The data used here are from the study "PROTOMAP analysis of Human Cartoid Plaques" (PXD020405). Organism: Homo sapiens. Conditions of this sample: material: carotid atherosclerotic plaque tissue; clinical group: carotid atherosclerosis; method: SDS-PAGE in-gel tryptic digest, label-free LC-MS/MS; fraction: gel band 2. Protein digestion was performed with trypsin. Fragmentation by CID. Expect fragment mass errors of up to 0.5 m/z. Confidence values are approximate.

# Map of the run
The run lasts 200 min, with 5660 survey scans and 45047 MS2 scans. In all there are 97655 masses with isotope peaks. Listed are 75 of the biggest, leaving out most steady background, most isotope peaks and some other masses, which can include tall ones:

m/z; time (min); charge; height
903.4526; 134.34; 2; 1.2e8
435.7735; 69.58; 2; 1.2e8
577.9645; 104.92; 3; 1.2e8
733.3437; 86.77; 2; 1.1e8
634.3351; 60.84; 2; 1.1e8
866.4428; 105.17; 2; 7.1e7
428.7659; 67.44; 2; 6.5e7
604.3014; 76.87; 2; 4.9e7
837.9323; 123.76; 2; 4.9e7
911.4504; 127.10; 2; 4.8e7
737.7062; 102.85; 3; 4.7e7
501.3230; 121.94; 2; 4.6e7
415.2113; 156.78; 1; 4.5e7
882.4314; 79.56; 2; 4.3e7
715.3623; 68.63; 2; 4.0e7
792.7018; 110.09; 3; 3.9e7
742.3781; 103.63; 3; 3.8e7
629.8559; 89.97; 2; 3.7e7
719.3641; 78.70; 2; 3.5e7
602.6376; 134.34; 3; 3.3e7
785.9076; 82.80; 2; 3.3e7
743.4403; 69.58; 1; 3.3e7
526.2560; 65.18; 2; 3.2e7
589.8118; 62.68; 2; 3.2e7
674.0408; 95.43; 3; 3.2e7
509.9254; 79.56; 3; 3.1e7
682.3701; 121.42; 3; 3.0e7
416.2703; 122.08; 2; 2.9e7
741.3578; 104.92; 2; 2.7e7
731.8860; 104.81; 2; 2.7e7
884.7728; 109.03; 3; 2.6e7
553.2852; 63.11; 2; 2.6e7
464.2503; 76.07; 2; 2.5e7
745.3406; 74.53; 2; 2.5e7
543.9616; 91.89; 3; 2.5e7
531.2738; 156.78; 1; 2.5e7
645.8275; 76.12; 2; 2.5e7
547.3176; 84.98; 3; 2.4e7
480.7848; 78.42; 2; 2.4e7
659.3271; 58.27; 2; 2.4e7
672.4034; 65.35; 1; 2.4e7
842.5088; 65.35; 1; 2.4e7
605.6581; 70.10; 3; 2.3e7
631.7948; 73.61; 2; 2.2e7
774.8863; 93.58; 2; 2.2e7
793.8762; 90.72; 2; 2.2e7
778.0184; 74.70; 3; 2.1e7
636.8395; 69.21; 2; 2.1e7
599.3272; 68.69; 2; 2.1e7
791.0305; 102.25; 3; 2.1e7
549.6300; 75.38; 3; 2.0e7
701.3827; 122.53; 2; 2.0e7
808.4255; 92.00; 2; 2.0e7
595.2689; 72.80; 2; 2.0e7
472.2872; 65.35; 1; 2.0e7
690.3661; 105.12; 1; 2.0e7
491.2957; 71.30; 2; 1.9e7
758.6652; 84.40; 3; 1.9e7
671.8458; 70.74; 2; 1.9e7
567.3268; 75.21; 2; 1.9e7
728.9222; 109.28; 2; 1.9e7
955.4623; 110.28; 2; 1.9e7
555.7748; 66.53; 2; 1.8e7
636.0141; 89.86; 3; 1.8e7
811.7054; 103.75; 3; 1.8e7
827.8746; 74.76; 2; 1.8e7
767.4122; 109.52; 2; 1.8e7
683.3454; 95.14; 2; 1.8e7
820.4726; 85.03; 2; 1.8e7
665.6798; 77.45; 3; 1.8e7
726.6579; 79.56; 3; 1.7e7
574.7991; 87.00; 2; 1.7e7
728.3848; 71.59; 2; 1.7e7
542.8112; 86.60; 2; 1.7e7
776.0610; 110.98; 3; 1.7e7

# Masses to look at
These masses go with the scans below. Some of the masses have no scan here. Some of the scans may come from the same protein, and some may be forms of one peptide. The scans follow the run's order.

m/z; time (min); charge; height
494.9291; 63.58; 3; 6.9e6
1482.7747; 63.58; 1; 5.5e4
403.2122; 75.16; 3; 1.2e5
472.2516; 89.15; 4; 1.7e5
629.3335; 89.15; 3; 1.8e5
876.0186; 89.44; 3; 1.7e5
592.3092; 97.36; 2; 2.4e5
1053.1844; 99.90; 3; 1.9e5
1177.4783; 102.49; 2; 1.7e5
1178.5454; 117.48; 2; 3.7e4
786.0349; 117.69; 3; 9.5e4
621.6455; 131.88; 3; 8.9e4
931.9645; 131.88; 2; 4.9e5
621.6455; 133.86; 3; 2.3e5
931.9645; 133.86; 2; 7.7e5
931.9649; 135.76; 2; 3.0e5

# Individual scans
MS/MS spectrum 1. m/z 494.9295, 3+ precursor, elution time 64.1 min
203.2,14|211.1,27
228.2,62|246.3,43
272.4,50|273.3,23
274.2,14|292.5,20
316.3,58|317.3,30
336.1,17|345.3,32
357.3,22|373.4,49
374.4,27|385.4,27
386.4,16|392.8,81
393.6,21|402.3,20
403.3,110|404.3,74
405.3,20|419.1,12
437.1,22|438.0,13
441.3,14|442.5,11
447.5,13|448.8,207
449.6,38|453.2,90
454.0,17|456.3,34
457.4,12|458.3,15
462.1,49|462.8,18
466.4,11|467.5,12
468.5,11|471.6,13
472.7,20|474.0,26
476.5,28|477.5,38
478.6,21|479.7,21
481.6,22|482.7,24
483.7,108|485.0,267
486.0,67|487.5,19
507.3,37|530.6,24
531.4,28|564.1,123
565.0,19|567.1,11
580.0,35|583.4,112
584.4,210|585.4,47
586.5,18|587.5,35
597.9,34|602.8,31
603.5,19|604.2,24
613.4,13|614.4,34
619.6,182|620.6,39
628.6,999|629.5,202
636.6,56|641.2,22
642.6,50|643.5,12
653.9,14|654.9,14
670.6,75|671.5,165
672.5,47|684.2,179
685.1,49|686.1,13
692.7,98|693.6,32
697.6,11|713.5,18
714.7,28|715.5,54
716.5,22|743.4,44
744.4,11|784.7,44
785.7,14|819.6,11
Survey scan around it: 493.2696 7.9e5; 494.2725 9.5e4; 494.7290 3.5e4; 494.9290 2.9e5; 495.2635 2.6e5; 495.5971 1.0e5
ID: VQEAREGPVAEAAR
Estimated probability: 0.99
From: EP300-interacting inhibitor of differentiation 2B (EID2B, Q96D98)
Ions assigned: 246.3 y2, 483.7 b9^2, 564.1 y11^2, 584.4 b5, 585.4 b5 iso1, 619.6 b12^2 or y12-H2O^2, 628.6 y12^2, 692.7 y13^2

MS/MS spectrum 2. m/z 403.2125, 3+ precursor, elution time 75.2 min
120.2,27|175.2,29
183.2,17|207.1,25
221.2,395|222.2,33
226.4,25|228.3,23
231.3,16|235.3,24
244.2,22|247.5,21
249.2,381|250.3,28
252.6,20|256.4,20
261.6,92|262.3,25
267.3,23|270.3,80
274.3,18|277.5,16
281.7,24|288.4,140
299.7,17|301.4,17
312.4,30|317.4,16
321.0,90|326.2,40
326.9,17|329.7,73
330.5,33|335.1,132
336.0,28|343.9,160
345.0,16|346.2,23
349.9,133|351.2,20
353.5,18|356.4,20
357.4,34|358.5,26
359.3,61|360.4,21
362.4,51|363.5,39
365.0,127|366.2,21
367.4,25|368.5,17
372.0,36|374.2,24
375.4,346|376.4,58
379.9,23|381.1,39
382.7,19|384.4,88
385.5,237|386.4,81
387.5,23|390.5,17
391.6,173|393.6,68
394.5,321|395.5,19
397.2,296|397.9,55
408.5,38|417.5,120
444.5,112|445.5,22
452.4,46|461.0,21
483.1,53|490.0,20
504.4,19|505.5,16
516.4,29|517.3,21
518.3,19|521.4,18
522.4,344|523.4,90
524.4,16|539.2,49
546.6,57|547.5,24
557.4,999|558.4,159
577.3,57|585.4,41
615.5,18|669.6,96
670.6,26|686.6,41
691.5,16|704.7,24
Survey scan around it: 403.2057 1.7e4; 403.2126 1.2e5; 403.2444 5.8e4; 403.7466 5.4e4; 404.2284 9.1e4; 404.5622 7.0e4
ID: DKHASFFSLR
Estimated probability: 0.99
From: Stabilin-1 (STAB1, Q9NY15)
Ions assigned: 120.2 imm. F, 175.2 y1, 244.2 b2, 288.4 y2, 343.9 b6^2, 365.0 y9^3, 375.4 y3, 376.4 y3 iso1, 417.5 b7^2, 522.4 y4, 523.4 y4 iso1, 669.6 y5, 670.6 y5 iso1, 686.6 b6

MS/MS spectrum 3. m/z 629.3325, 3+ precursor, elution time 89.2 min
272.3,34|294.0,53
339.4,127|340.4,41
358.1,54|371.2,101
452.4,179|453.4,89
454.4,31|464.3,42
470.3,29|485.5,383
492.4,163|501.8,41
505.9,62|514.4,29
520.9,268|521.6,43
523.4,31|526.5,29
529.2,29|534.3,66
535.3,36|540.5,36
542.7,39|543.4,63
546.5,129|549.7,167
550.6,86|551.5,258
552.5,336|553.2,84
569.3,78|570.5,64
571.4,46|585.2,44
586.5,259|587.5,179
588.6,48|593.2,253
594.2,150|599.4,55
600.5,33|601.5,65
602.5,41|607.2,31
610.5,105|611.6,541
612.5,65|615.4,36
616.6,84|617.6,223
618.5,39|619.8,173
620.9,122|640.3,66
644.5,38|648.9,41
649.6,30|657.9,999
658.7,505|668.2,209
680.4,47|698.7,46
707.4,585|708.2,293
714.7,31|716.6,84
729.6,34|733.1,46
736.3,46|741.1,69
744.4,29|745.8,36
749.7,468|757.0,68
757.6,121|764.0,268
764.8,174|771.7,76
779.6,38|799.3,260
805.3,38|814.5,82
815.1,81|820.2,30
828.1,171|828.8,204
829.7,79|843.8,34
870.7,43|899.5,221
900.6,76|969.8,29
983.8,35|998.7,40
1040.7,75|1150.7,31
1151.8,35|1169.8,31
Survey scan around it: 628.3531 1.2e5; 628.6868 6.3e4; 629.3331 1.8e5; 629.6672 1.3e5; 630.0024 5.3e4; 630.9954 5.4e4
ID: EC[+57.0215]VYIHDPTGLNVLKK
Estimated probability: 0.99
From: Stabilin-1 (STAB1, Q9NY15)
Ions assigned: 371.2 b3-H2O or y3-NH3, 485.5 y9^2, 552.5 b4, 586.5 y15^3 or b10^2, 601.5 y5, 611.6 y11^2, 668.2 y12^2, 749.7 y13^2 or b13^2, 799.3 y14^2, 969.8 y9

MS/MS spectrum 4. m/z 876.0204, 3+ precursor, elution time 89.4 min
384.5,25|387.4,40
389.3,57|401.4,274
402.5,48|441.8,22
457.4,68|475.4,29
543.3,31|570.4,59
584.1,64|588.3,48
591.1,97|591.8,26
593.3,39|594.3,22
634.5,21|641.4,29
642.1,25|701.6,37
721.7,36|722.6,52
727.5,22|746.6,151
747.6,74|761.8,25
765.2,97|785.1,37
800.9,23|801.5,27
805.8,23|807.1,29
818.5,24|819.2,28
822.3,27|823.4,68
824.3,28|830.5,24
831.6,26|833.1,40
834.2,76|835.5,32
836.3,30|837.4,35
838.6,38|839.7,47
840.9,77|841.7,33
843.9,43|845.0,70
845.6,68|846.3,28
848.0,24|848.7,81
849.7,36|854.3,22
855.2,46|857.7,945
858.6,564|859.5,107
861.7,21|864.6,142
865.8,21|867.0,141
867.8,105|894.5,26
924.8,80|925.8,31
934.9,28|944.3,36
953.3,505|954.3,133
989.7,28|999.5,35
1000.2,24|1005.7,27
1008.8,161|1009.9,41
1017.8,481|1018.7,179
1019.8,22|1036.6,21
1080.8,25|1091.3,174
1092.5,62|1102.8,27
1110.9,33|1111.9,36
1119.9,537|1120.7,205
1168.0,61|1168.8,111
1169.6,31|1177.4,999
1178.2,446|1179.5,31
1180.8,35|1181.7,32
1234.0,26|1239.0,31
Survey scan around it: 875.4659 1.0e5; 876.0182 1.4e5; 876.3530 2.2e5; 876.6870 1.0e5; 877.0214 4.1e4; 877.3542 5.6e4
ID: C[+57.0215]LDGFEGDGFSC[+57.0215]TPSNPC[+71.0371]SHPDR
Estimated probability: 0.70
Other candidates: another sequence or form [0.30]
From: Stabilin-1 (STAB1, Q9NY15), if the peptide is right
Ions assigned: 591.1 y10^2, 746.6 y20^3, 765.2 y13^2, 867.0 y15^2, 924.8 y16^2, 953.3 y17^2, 1017.8 y18^2, 1091.3 y19^2, 1119.9 y20^2, 1168.8 b21^2, 1177.4 y21^2

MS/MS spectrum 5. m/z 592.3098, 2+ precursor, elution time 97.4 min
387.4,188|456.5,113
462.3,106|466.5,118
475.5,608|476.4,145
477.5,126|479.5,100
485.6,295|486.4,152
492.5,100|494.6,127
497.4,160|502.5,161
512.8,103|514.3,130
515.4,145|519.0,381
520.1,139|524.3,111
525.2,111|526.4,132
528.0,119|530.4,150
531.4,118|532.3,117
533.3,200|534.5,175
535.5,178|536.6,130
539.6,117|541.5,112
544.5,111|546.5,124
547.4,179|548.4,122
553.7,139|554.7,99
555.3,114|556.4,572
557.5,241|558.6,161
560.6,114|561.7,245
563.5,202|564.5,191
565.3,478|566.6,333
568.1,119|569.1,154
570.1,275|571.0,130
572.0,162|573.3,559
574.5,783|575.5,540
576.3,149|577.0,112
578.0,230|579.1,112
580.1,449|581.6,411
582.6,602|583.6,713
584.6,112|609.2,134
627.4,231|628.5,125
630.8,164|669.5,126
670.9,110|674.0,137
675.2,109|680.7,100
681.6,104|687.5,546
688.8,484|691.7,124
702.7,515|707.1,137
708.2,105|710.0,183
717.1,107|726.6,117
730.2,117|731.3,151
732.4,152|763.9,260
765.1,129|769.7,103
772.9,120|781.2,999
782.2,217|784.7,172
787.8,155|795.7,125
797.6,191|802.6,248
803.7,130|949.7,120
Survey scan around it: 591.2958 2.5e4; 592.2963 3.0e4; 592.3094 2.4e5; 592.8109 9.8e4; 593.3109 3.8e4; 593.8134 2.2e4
ID: FSFDGKDVLR
Estimated probability: 0.99
From: Collagen alpha-1(XVIII) chain (COL18A1, P39060)
Ions assigned: 475.5 y8^2, 519.0 y9^2, 583.6 p-H2O^2, 687.5 y6

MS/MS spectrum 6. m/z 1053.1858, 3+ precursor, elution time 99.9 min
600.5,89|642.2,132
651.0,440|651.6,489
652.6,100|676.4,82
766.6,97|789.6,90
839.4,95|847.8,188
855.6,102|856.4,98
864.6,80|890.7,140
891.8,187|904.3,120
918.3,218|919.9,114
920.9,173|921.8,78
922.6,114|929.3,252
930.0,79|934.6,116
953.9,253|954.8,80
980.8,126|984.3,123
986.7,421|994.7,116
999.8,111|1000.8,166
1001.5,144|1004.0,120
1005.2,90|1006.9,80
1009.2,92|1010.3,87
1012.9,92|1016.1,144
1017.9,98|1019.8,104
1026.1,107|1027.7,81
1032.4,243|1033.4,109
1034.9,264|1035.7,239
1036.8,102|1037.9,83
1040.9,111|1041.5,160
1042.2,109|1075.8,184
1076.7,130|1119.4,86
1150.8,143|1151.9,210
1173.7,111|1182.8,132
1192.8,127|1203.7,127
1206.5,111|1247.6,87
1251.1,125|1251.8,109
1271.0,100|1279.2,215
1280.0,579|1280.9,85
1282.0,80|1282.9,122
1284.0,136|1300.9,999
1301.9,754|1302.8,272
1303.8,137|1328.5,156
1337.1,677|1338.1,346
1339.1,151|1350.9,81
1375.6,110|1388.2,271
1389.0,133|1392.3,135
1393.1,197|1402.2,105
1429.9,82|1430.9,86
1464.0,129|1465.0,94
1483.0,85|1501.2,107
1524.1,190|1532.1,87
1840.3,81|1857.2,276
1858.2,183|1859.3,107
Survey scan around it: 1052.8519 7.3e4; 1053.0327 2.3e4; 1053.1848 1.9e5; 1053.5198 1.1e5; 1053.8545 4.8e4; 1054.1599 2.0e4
ID: LSGVQDGHQDISLLYTEPGAGQTHTAASFR picked at isotope +1
Estimated probability: 0.85
Other candidates: another sequence or form [0.15]
From: Collagen alpha-1(XVIII) chain (COL18A1, P39060)
Ions assigned: 600.5 b6, 651.0 y13^2, 789.6 y7, 847.8 y16^2, 864.6 b16^2, 890.7 y8, 904.3 y17^2, 922.6 b9, 929.3 b17^2, 1075.8 y10, 1076.7 y10 iso1, 1150.8 b11, 1203.7 y12, 1251.1 y23^2, 1300.9 y13, 1301.9 y13 iso1, 1350.9 b13, 1429.9 y14, 1430.9 y14 iso1, 1464.0 b14, 1465.0 b14 iso1, 1857.2 b17, 1858.2 b17 iso1

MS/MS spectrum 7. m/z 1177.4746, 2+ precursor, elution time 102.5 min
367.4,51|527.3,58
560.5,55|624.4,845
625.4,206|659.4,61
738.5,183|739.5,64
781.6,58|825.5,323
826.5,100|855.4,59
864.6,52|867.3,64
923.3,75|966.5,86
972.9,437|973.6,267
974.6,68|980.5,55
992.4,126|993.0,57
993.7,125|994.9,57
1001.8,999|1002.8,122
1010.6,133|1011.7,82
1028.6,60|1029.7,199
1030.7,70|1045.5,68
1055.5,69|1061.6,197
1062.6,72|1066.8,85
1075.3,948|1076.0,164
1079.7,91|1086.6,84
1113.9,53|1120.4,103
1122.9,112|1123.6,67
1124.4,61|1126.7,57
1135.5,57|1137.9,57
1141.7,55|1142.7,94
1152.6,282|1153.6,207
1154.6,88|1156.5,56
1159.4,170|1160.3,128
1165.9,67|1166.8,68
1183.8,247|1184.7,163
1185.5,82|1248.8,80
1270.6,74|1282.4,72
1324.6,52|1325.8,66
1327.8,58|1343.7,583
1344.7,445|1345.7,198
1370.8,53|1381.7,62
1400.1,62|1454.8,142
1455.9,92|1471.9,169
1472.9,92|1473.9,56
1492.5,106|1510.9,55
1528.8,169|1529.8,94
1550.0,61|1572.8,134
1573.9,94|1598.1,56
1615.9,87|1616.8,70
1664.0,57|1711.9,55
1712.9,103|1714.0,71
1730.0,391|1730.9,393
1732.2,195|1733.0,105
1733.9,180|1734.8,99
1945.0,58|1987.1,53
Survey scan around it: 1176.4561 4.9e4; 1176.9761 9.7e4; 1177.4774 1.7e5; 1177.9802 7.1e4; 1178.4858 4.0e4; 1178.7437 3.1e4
ID: GFFGPDC[+57.0215]TQC[+57.0215]PGGFSNPC[+57.0215]YGK picked at isotope +1
Estimated probability: 0.55
Other candidates: GFFGPDC[+57.0215]TQC[+57.0215]PGGFSN[+0.9840]PC[+57.0215]YGK [0.25]; another sequence or form [0.20]
From: Stabilin-1 (STAB1, Q9NY15), if the peptide is right
Ions assigned for the first candidate: 367.4 y3, 527.3 y4, 624.4 y5, 625.4 y5 iso1, 738.5 y6, 739.5 y6 iso1, 781.6 b7, 825.5 y7, 826.5 y7 iso1, 864.6 b8-H2O, 867.3 y15^2, 972.9 y8 or y17^2, 992.4 b9-H2O, 993.7 b9-NH3, 994.9 b9-NH3 iso1, 1001.8 y18^2, 1010.6 b9, 1011.7 b9 iso1, 1029.7 y9, 1030.7 y9 iso1, 1075.3 y19^2, 1086.6 y10, 1142.7 a10, 1152.6 b10-H2O, 1165.9 y11-H2O, 1166.8 y11-NH3, 1183.8 y11, 1184.7 y11 iso1, 1324.6 b12, 1325.8 y12-H2O, 1343.7 y12, 1344.7 y12 iso1, 1381.7 b13, 1454.8 y13-NH3, 1455.9 y13-NH3 iso1, 1471.9 y13, 1472.9 y13 iso1, 1510.9 b14-H2O, 1528.8 b14, 1529.8 b14 iso1, 1572.8 y14, 1573.9 y14 iso1, 1615.9 b15, 1616.8 b15 iso1, 1711.9 b16-H2O, 1712.9 b16-NH3, 1714.0 b16-NH3 iso1, 1730.0 b16, 1730.9 b16 iso1, 1945.0 y17, 1987.1 b18

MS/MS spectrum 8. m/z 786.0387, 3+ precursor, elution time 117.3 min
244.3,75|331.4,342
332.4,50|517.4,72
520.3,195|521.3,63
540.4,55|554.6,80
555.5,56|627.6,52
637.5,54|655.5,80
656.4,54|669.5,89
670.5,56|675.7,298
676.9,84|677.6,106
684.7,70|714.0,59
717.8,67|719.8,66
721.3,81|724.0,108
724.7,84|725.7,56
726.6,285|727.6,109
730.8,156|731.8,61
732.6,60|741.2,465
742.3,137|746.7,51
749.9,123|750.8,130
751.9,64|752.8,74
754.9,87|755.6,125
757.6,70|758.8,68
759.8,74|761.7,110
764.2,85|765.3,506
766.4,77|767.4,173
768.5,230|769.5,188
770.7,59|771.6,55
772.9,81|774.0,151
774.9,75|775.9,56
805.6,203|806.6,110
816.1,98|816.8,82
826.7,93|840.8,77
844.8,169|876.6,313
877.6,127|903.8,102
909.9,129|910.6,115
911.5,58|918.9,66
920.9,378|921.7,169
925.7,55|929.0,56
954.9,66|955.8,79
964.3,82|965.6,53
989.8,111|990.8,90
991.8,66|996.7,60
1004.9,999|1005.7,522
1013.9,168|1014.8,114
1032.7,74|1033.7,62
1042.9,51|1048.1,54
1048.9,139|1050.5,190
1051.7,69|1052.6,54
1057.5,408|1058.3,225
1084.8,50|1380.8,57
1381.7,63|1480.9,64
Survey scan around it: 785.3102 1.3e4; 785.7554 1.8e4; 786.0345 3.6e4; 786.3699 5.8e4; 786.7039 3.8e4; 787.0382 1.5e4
ID: APNPC[+57.0215]WPSPC[+57.0215]SLLAQC[+57.0215]SVSPK
Estimated probability: 0.99
From: Stabilin-1 (STAB1, Q9NY15)
Ions assigned: 244.3 y2, 331.4 y3, 517.4 y5, 540.4 b5, 675.7 y12^2 or b12-H2O^2, 677.6 y6, 724.0 y13^2, 726.6 b6, 727.6 b6 iso1, 741.2 b13^2, 767.4 y14^2 or b14-H2O^2, 805.6 y7, 806.6 y7 iso1, 816.1 y15^2, 840.8 b15^2, 876.6 y8, 877.6 y8 iso1, 910.6 b8, 911.5 b8 iso1, 920.9 b16^2, 964.3 b17^2, 1004.9 b18-H2O^2, 1013.9 b18^2, 1480.9 b13

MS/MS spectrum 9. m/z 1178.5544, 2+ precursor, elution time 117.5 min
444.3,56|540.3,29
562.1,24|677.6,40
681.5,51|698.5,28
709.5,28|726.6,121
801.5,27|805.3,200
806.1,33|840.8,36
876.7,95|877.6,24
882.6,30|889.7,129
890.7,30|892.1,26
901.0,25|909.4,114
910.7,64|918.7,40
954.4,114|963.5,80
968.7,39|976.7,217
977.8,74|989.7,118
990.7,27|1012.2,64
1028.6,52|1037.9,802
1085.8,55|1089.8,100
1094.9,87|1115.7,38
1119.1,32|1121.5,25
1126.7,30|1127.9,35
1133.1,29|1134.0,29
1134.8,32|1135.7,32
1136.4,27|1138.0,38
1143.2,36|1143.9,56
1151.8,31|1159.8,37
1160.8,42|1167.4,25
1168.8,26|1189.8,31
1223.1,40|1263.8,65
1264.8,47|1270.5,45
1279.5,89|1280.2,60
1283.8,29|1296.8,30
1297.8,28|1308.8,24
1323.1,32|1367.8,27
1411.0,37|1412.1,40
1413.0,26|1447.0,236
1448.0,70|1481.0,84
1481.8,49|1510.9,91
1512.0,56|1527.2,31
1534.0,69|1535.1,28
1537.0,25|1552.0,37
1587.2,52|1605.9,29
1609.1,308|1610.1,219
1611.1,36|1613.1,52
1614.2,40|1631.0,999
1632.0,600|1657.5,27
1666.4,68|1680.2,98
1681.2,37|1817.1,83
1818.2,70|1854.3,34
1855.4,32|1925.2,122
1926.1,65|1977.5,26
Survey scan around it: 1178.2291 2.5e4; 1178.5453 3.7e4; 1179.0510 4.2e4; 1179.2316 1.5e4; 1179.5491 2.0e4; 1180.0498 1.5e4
Same neutral mass as scan 8, at another charge and at about the same time. The peaks in common include that scan's b6, b8, b13, y6 and y8.
ID: APNPC[+57.0215]WPSPC[+57.0215]SLLAQC[+57.0215]SVSPK
Estimated probability: 0.99
From: Stabilin-1 (STAB1, Q9NY15)
Ions assigned: 677.6 y6, 698.5 a6, 709.5 b6-NH3, 726.6 b6, 805.3 y7 or b7-H2O, 876.7 y8, 877.6 y8 iso1, 882.6 a8, 909.4 y16^2, 910.7 b8, 989.7 y9 or b9-H2O, 1037.9 y18^2, 1094.9 y19^2, 1189.8 y11, 1367.8 b12, 1447.0 y13, 1448.0 y13 iso1, 1481.0 b13, 1481.8 b13 iso1, 1552.0 b14, 1613.1 y15-H2O, 1614.2 y15-H2O iso1, 1631.0 y15, 1632.0 y15 iso1, 1680.2 b15, 1681.2 b15 iso1, 1817.1 y16, 1818.2 y16 iso1

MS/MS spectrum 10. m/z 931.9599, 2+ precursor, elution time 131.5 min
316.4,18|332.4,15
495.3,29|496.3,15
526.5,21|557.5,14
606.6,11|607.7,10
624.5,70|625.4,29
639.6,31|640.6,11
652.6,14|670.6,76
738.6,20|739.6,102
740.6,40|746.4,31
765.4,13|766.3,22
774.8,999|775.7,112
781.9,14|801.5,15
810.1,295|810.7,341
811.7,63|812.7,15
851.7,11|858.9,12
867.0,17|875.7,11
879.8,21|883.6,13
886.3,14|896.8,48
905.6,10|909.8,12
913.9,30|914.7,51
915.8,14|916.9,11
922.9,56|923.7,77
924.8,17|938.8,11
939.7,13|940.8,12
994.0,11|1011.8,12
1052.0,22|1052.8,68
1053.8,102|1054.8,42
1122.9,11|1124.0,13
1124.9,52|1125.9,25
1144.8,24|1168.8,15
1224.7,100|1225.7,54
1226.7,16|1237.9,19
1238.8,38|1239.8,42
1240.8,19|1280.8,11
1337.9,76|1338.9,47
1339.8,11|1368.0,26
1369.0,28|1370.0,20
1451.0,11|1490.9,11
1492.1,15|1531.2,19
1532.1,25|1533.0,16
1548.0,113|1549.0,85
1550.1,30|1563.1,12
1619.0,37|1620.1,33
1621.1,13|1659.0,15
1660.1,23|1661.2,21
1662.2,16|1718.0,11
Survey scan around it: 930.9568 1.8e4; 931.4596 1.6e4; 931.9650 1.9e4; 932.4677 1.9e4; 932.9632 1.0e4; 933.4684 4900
ID: DSLMRHAKGLDQ[+0.9840]DTFK
Estimated probability: 0.85
Other candidates: another sequence or form [0.15]
From: CHD1 helical C-terminal domain containing protein 1 (CHCT1, Q86WR6)
Ions assigned: 639.6 y5, 640.6 y5 iso1, 774.8 y13^2, 1052.8 y9, 1224.7 b11, 1225.7 b11 iso1, 1548.0 y13, 1549.0 y13 iso1

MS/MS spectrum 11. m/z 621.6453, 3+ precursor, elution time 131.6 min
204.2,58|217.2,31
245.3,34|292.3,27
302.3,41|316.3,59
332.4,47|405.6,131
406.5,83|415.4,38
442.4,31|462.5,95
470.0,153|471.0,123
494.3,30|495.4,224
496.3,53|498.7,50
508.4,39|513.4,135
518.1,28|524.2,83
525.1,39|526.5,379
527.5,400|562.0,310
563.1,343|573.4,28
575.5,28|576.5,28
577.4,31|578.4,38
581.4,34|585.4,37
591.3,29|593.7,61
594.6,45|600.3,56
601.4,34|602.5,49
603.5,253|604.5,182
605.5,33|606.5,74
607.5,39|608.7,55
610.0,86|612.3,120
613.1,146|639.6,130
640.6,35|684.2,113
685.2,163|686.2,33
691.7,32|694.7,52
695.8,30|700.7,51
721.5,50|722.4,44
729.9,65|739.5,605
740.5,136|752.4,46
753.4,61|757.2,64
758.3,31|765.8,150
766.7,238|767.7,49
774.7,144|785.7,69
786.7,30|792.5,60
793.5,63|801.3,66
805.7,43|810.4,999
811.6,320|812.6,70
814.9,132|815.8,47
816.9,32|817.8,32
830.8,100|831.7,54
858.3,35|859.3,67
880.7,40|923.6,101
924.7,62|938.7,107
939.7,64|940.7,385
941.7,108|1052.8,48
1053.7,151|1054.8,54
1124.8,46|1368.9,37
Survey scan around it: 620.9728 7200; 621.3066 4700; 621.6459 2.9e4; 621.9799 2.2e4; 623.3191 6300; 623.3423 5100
ID: DSLMRHAKGLDQDTFK picked at isotope +1
Estimated probability: 0.55
Other candidates: DSLMRHAKGLDQ[+0.9840]DTFK [0.25]; another sequence or form [0.20]
From: CHD1 helical C-terminal domain containing protein 1 (CHCT1, Q86WR6)
Ions assigned for the first candidate: 316.3 b3, 462.5 y8^2, 526.5 y9^2, 562.0 y10^2, 585.4 b5-H2O, 603.5 b5, 613.1 b11^2, 753.4 y6, 793.5 b7-H2O, 830.8 y14^2, 923.6 y8, 924.7 y8 iso1

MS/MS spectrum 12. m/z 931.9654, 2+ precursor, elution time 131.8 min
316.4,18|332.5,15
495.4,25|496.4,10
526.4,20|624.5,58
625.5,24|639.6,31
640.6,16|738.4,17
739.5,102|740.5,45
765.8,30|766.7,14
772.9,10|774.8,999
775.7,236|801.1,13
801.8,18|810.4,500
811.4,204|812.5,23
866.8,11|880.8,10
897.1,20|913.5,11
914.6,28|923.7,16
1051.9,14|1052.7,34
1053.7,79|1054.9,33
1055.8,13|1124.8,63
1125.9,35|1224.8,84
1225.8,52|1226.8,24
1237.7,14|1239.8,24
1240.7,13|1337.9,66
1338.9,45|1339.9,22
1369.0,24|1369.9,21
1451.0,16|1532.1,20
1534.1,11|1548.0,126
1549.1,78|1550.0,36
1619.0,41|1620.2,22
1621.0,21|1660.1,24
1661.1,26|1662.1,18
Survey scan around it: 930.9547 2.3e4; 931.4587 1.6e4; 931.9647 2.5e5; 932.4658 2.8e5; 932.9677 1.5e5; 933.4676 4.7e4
ID: DSLMRHAKGLDQDTFK picked at isotope +1
Estimated probability: 0.55
Other candidates: another sequence or form [0.45]
From: CHD1 helical C-terminal domain containing protein 1 (CHCT1, Q86WR6), if the peptide is right
Ions assigned: 1224.8 b11, 1225.8 b11 iso1, 1660.1 y14, 1661.1 y14 iso1

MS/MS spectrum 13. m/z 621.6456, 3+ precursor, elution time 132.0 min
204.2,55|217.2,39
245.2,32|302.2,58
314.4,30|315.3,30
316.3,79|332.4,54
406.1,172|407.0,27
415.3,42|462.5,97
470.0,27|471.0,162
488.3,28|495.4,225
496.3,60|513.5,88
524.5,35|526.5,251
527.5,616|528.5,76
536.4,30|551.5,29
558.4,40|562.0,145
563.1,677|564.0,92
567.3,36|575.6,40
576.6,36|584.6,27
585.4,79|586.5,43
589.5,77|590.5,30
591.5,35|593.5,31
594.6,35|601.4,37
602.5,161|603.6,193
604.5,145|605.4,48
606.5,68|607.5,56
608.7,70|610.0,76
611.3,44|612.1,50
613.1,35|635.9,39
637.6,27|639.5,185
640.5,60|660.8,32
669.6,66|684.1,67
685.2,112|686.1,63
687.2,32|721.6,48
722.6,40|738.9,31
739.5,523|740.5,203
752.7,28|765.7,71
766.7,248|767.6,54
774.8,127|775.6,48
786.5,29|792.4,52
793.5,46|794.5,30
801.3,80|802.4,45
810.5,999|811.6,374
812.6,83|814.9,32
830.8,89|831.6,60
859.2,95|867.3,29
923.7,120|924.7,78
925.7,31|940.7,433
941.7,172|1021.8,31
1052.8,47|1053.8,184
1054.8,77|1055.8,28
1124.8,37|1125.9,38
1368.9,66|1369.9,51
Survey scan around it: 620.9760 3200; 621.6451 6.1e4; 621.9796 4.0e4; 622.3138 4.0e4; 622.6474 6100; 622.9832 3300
ID: DSLMRHAKGLDQ[+0.9840]DTFK
Estimated probability: 0.40
Other candidates: AETRQRAQEWM[+15.9949]EALK [0.20]; another sequence or form [0.40]
From: CHD1 helical C-terminal domain containing protein 1 (CHCT1, Q86WR6), if the peptide is right
Ions assigned for the first candidate: 316.3 b3, 603.6 b5, 639.5 y5, 640.5 y5 iso1, 774.8 y13^2, 859.2 b15^2, 1052.8 y9

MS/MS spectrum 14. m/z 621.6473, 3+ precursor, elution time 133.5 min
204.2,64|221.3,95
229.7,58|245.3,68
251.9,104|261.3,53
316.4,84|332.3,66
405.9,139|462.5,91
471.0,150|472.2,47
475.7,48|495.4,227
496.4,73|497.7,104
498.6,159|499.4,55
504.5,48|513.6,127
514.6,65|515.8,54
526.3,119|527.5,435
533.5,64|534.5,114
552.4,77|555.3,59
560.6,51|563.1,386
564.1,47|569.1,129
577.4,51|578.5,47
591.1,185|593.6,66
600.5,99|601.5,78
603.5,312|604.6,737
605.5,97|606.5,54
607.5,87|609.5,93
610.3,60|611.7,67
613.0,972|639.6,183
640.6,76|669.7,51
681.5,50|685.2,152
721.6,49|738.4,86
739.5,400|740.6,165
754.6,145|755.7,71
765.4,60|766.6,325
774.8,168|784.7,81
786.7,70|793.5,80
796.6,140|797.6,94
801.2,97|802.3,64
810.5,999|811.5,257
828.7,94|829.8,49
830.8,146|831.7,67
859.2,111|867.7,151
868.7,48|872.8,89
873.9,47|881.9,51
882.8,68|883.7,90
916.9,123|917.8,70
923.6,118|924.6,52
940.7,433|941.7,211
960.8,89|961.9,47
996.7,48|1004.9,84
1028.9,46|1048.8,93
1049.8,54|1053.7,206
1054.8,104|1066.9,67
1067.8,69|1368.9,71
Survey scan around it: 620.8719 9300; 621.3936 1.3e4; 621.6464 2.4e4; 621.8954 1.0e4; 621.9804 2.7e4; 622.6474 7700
ID: DSLMRHAKGLDQDTFK picked at isotope +1
Estimated probability: 0.90
Other candidates: DSLMRHAKGLDQ[+0.9840]DTFK [0.05]
From: CHD1 helical C-terminal domain containing protein 1 (CHCT1, Q86WR6)
Ions assigned for the first candidate: 316.4 b3, 462.5 y8^2, 526.3 y9^2, 603.5 b5, 613.0 b11^2, 793.5 b7-H2O, 830.8 y14^2, 923.6 y8, 924.6 y8 iso1, 996.7 b9

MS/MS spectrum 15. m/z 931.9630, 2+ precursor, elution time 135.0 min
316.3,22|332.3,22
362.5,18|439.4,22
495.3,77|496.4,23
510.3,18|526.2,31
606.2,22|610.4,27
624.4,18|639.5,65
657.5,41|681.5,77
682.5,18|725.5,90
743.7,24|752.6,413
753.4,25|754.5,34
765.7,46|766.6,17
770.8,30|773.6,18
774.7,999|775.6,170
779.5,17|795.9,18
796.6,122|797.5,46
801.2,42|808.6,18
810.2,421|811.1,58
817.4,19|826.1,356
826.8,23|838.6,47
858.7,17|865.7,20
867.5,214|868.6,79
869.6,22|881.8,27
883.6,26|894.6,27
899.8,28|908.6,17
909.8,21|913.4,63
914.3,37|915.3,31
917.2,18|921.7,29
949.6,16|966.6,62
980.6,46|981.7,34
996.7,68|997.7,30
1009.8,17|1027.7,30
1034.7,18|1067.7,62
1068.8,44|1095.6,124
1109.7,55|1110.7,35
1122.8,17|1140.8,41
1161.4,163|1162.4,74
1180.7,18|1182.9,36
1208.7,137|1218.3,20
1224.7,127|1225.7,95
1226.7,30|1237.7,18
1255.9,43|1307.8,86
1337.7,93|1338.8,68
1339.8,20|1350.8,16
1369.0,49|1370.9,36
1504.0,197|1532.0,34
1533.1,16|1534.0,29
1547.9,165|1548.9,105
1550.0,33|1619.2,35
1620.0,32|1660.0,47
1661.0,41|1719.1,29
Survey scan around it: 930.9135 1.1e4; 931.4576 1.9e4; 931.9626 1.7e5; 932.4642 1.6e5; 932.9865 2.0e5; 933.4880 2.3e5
Same precursor as scan 10, but 4 min later. The peaks in common include scan 10's b11, y5, y13 and y13^2.
ID: DSLMRHAKGLDQ[+0.9840]DTFK
Estimated probability: 0.60
Other candidates: DSLMRHAKGLDQDTFK picked at isotope +1 [0.30]
From: CHD1 helical C-terminal domain containing protein 1 (CHCT1, Q86WR6)
Ions assigned for the first candidate: 316.3 b3, 639.5 y5, 754.5 y6, 774.7 y13^2, 867.5 y7, 868.6 y7 iso1, 921.7 b8-H2O, 996.7 b9, 997.7 b9 iso1, 1109.7 b10, 1110.7 b10 iso1, 1224.7 b11, 1225.7 b11 iso1, 1547.9 y13, 1548.9 y13 iso1

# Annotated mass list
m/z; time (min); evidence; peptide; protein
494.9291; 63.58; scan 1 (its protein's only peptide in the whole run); VQEAREGPVAEAAR; EID2B (rests on one peptide)
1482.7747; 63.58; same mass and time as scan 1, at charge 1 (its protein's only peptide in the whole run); VQEAREGPVAEAAR; EID2B (rests on one peptide)
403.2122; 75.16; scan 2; DKHASFFSLR; STAB1
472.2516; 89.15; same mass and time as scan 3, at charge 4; EC[+57.0215]VYIHDPTGLNVLKK; STAB1
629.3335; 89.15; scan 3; EC[+57.0215]VYIHDPTGLNVLKK; STAB1
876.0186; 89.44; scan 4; C[+57.0215]LDGFEGDGFSC[+57.0215]TPSNPC[+71.0371]SHPDR (uncertain); STAB1, if the peptide is right
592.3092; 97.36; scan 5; FSFDGKDVLR; COL18A1
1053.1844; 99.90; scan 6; LSGVQDGHQDISLLYTEPGAGQTHTAASFR picked at isotope +1; COL18A1
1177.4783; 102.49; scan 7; GFFGPDC[+57.0215]TQC[+57.0215]PGGFSNPC[+57.0215]YGK picked at isotope +1 (uncertain); STAB1, if the peptide is right
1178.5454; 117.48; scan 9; APNPC[+57.0215]WPSPC[+57.0215]SLLAQC[+57.0215]SVSPK; STAB1
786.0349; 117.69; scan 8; APNPC[+57.0215]WPSPC[+57.0215]SLLAQC[+57.0215]SVSPK; STAB1
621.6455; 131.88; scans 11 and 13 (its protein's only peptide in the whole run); DSLMRHAKGLDQDTFK picked at isotope +1 (uncertain); CHCT1 (rests on one peptide)
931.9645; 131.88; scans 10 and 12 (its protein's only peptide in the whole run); DSLMRHAKGLDQ[+0.9840]DTFK; CHCT1 (rests on one peptide)
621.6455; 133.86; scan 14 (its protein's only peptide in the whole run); DSLMRHAKGLDQDTFK picked at isotope +1; CHCT1 (rests on one peptide)
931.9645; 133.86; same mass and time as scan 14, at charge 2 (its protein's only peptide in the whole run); DSLMRHAKGLDQDTFK picked at isotope +1; CHCT1 (rests on one peptide)
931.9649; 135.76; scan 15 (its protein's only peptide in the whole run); DSLMRHAKGLDQ[+0.9840]DTFK (uncertain); CHCT1 (rests on one peptide)

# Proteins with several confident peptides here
- Scans 2, 3, 8 and 9: 3 peptides of Stabilin-1 (STAB1, Q9NY15). These scans cover residues 232-252, 690-705 and 1592-1601 of its 2570 residues. Scans 4 and 7 may belong here too.
- Scans 5 and 6: 2 peptides of Collagen alpha-1(XVIII) chain (COL18A1, P39060). These scans cover residues 540-569 and 1672-1681 of its 1754 residues.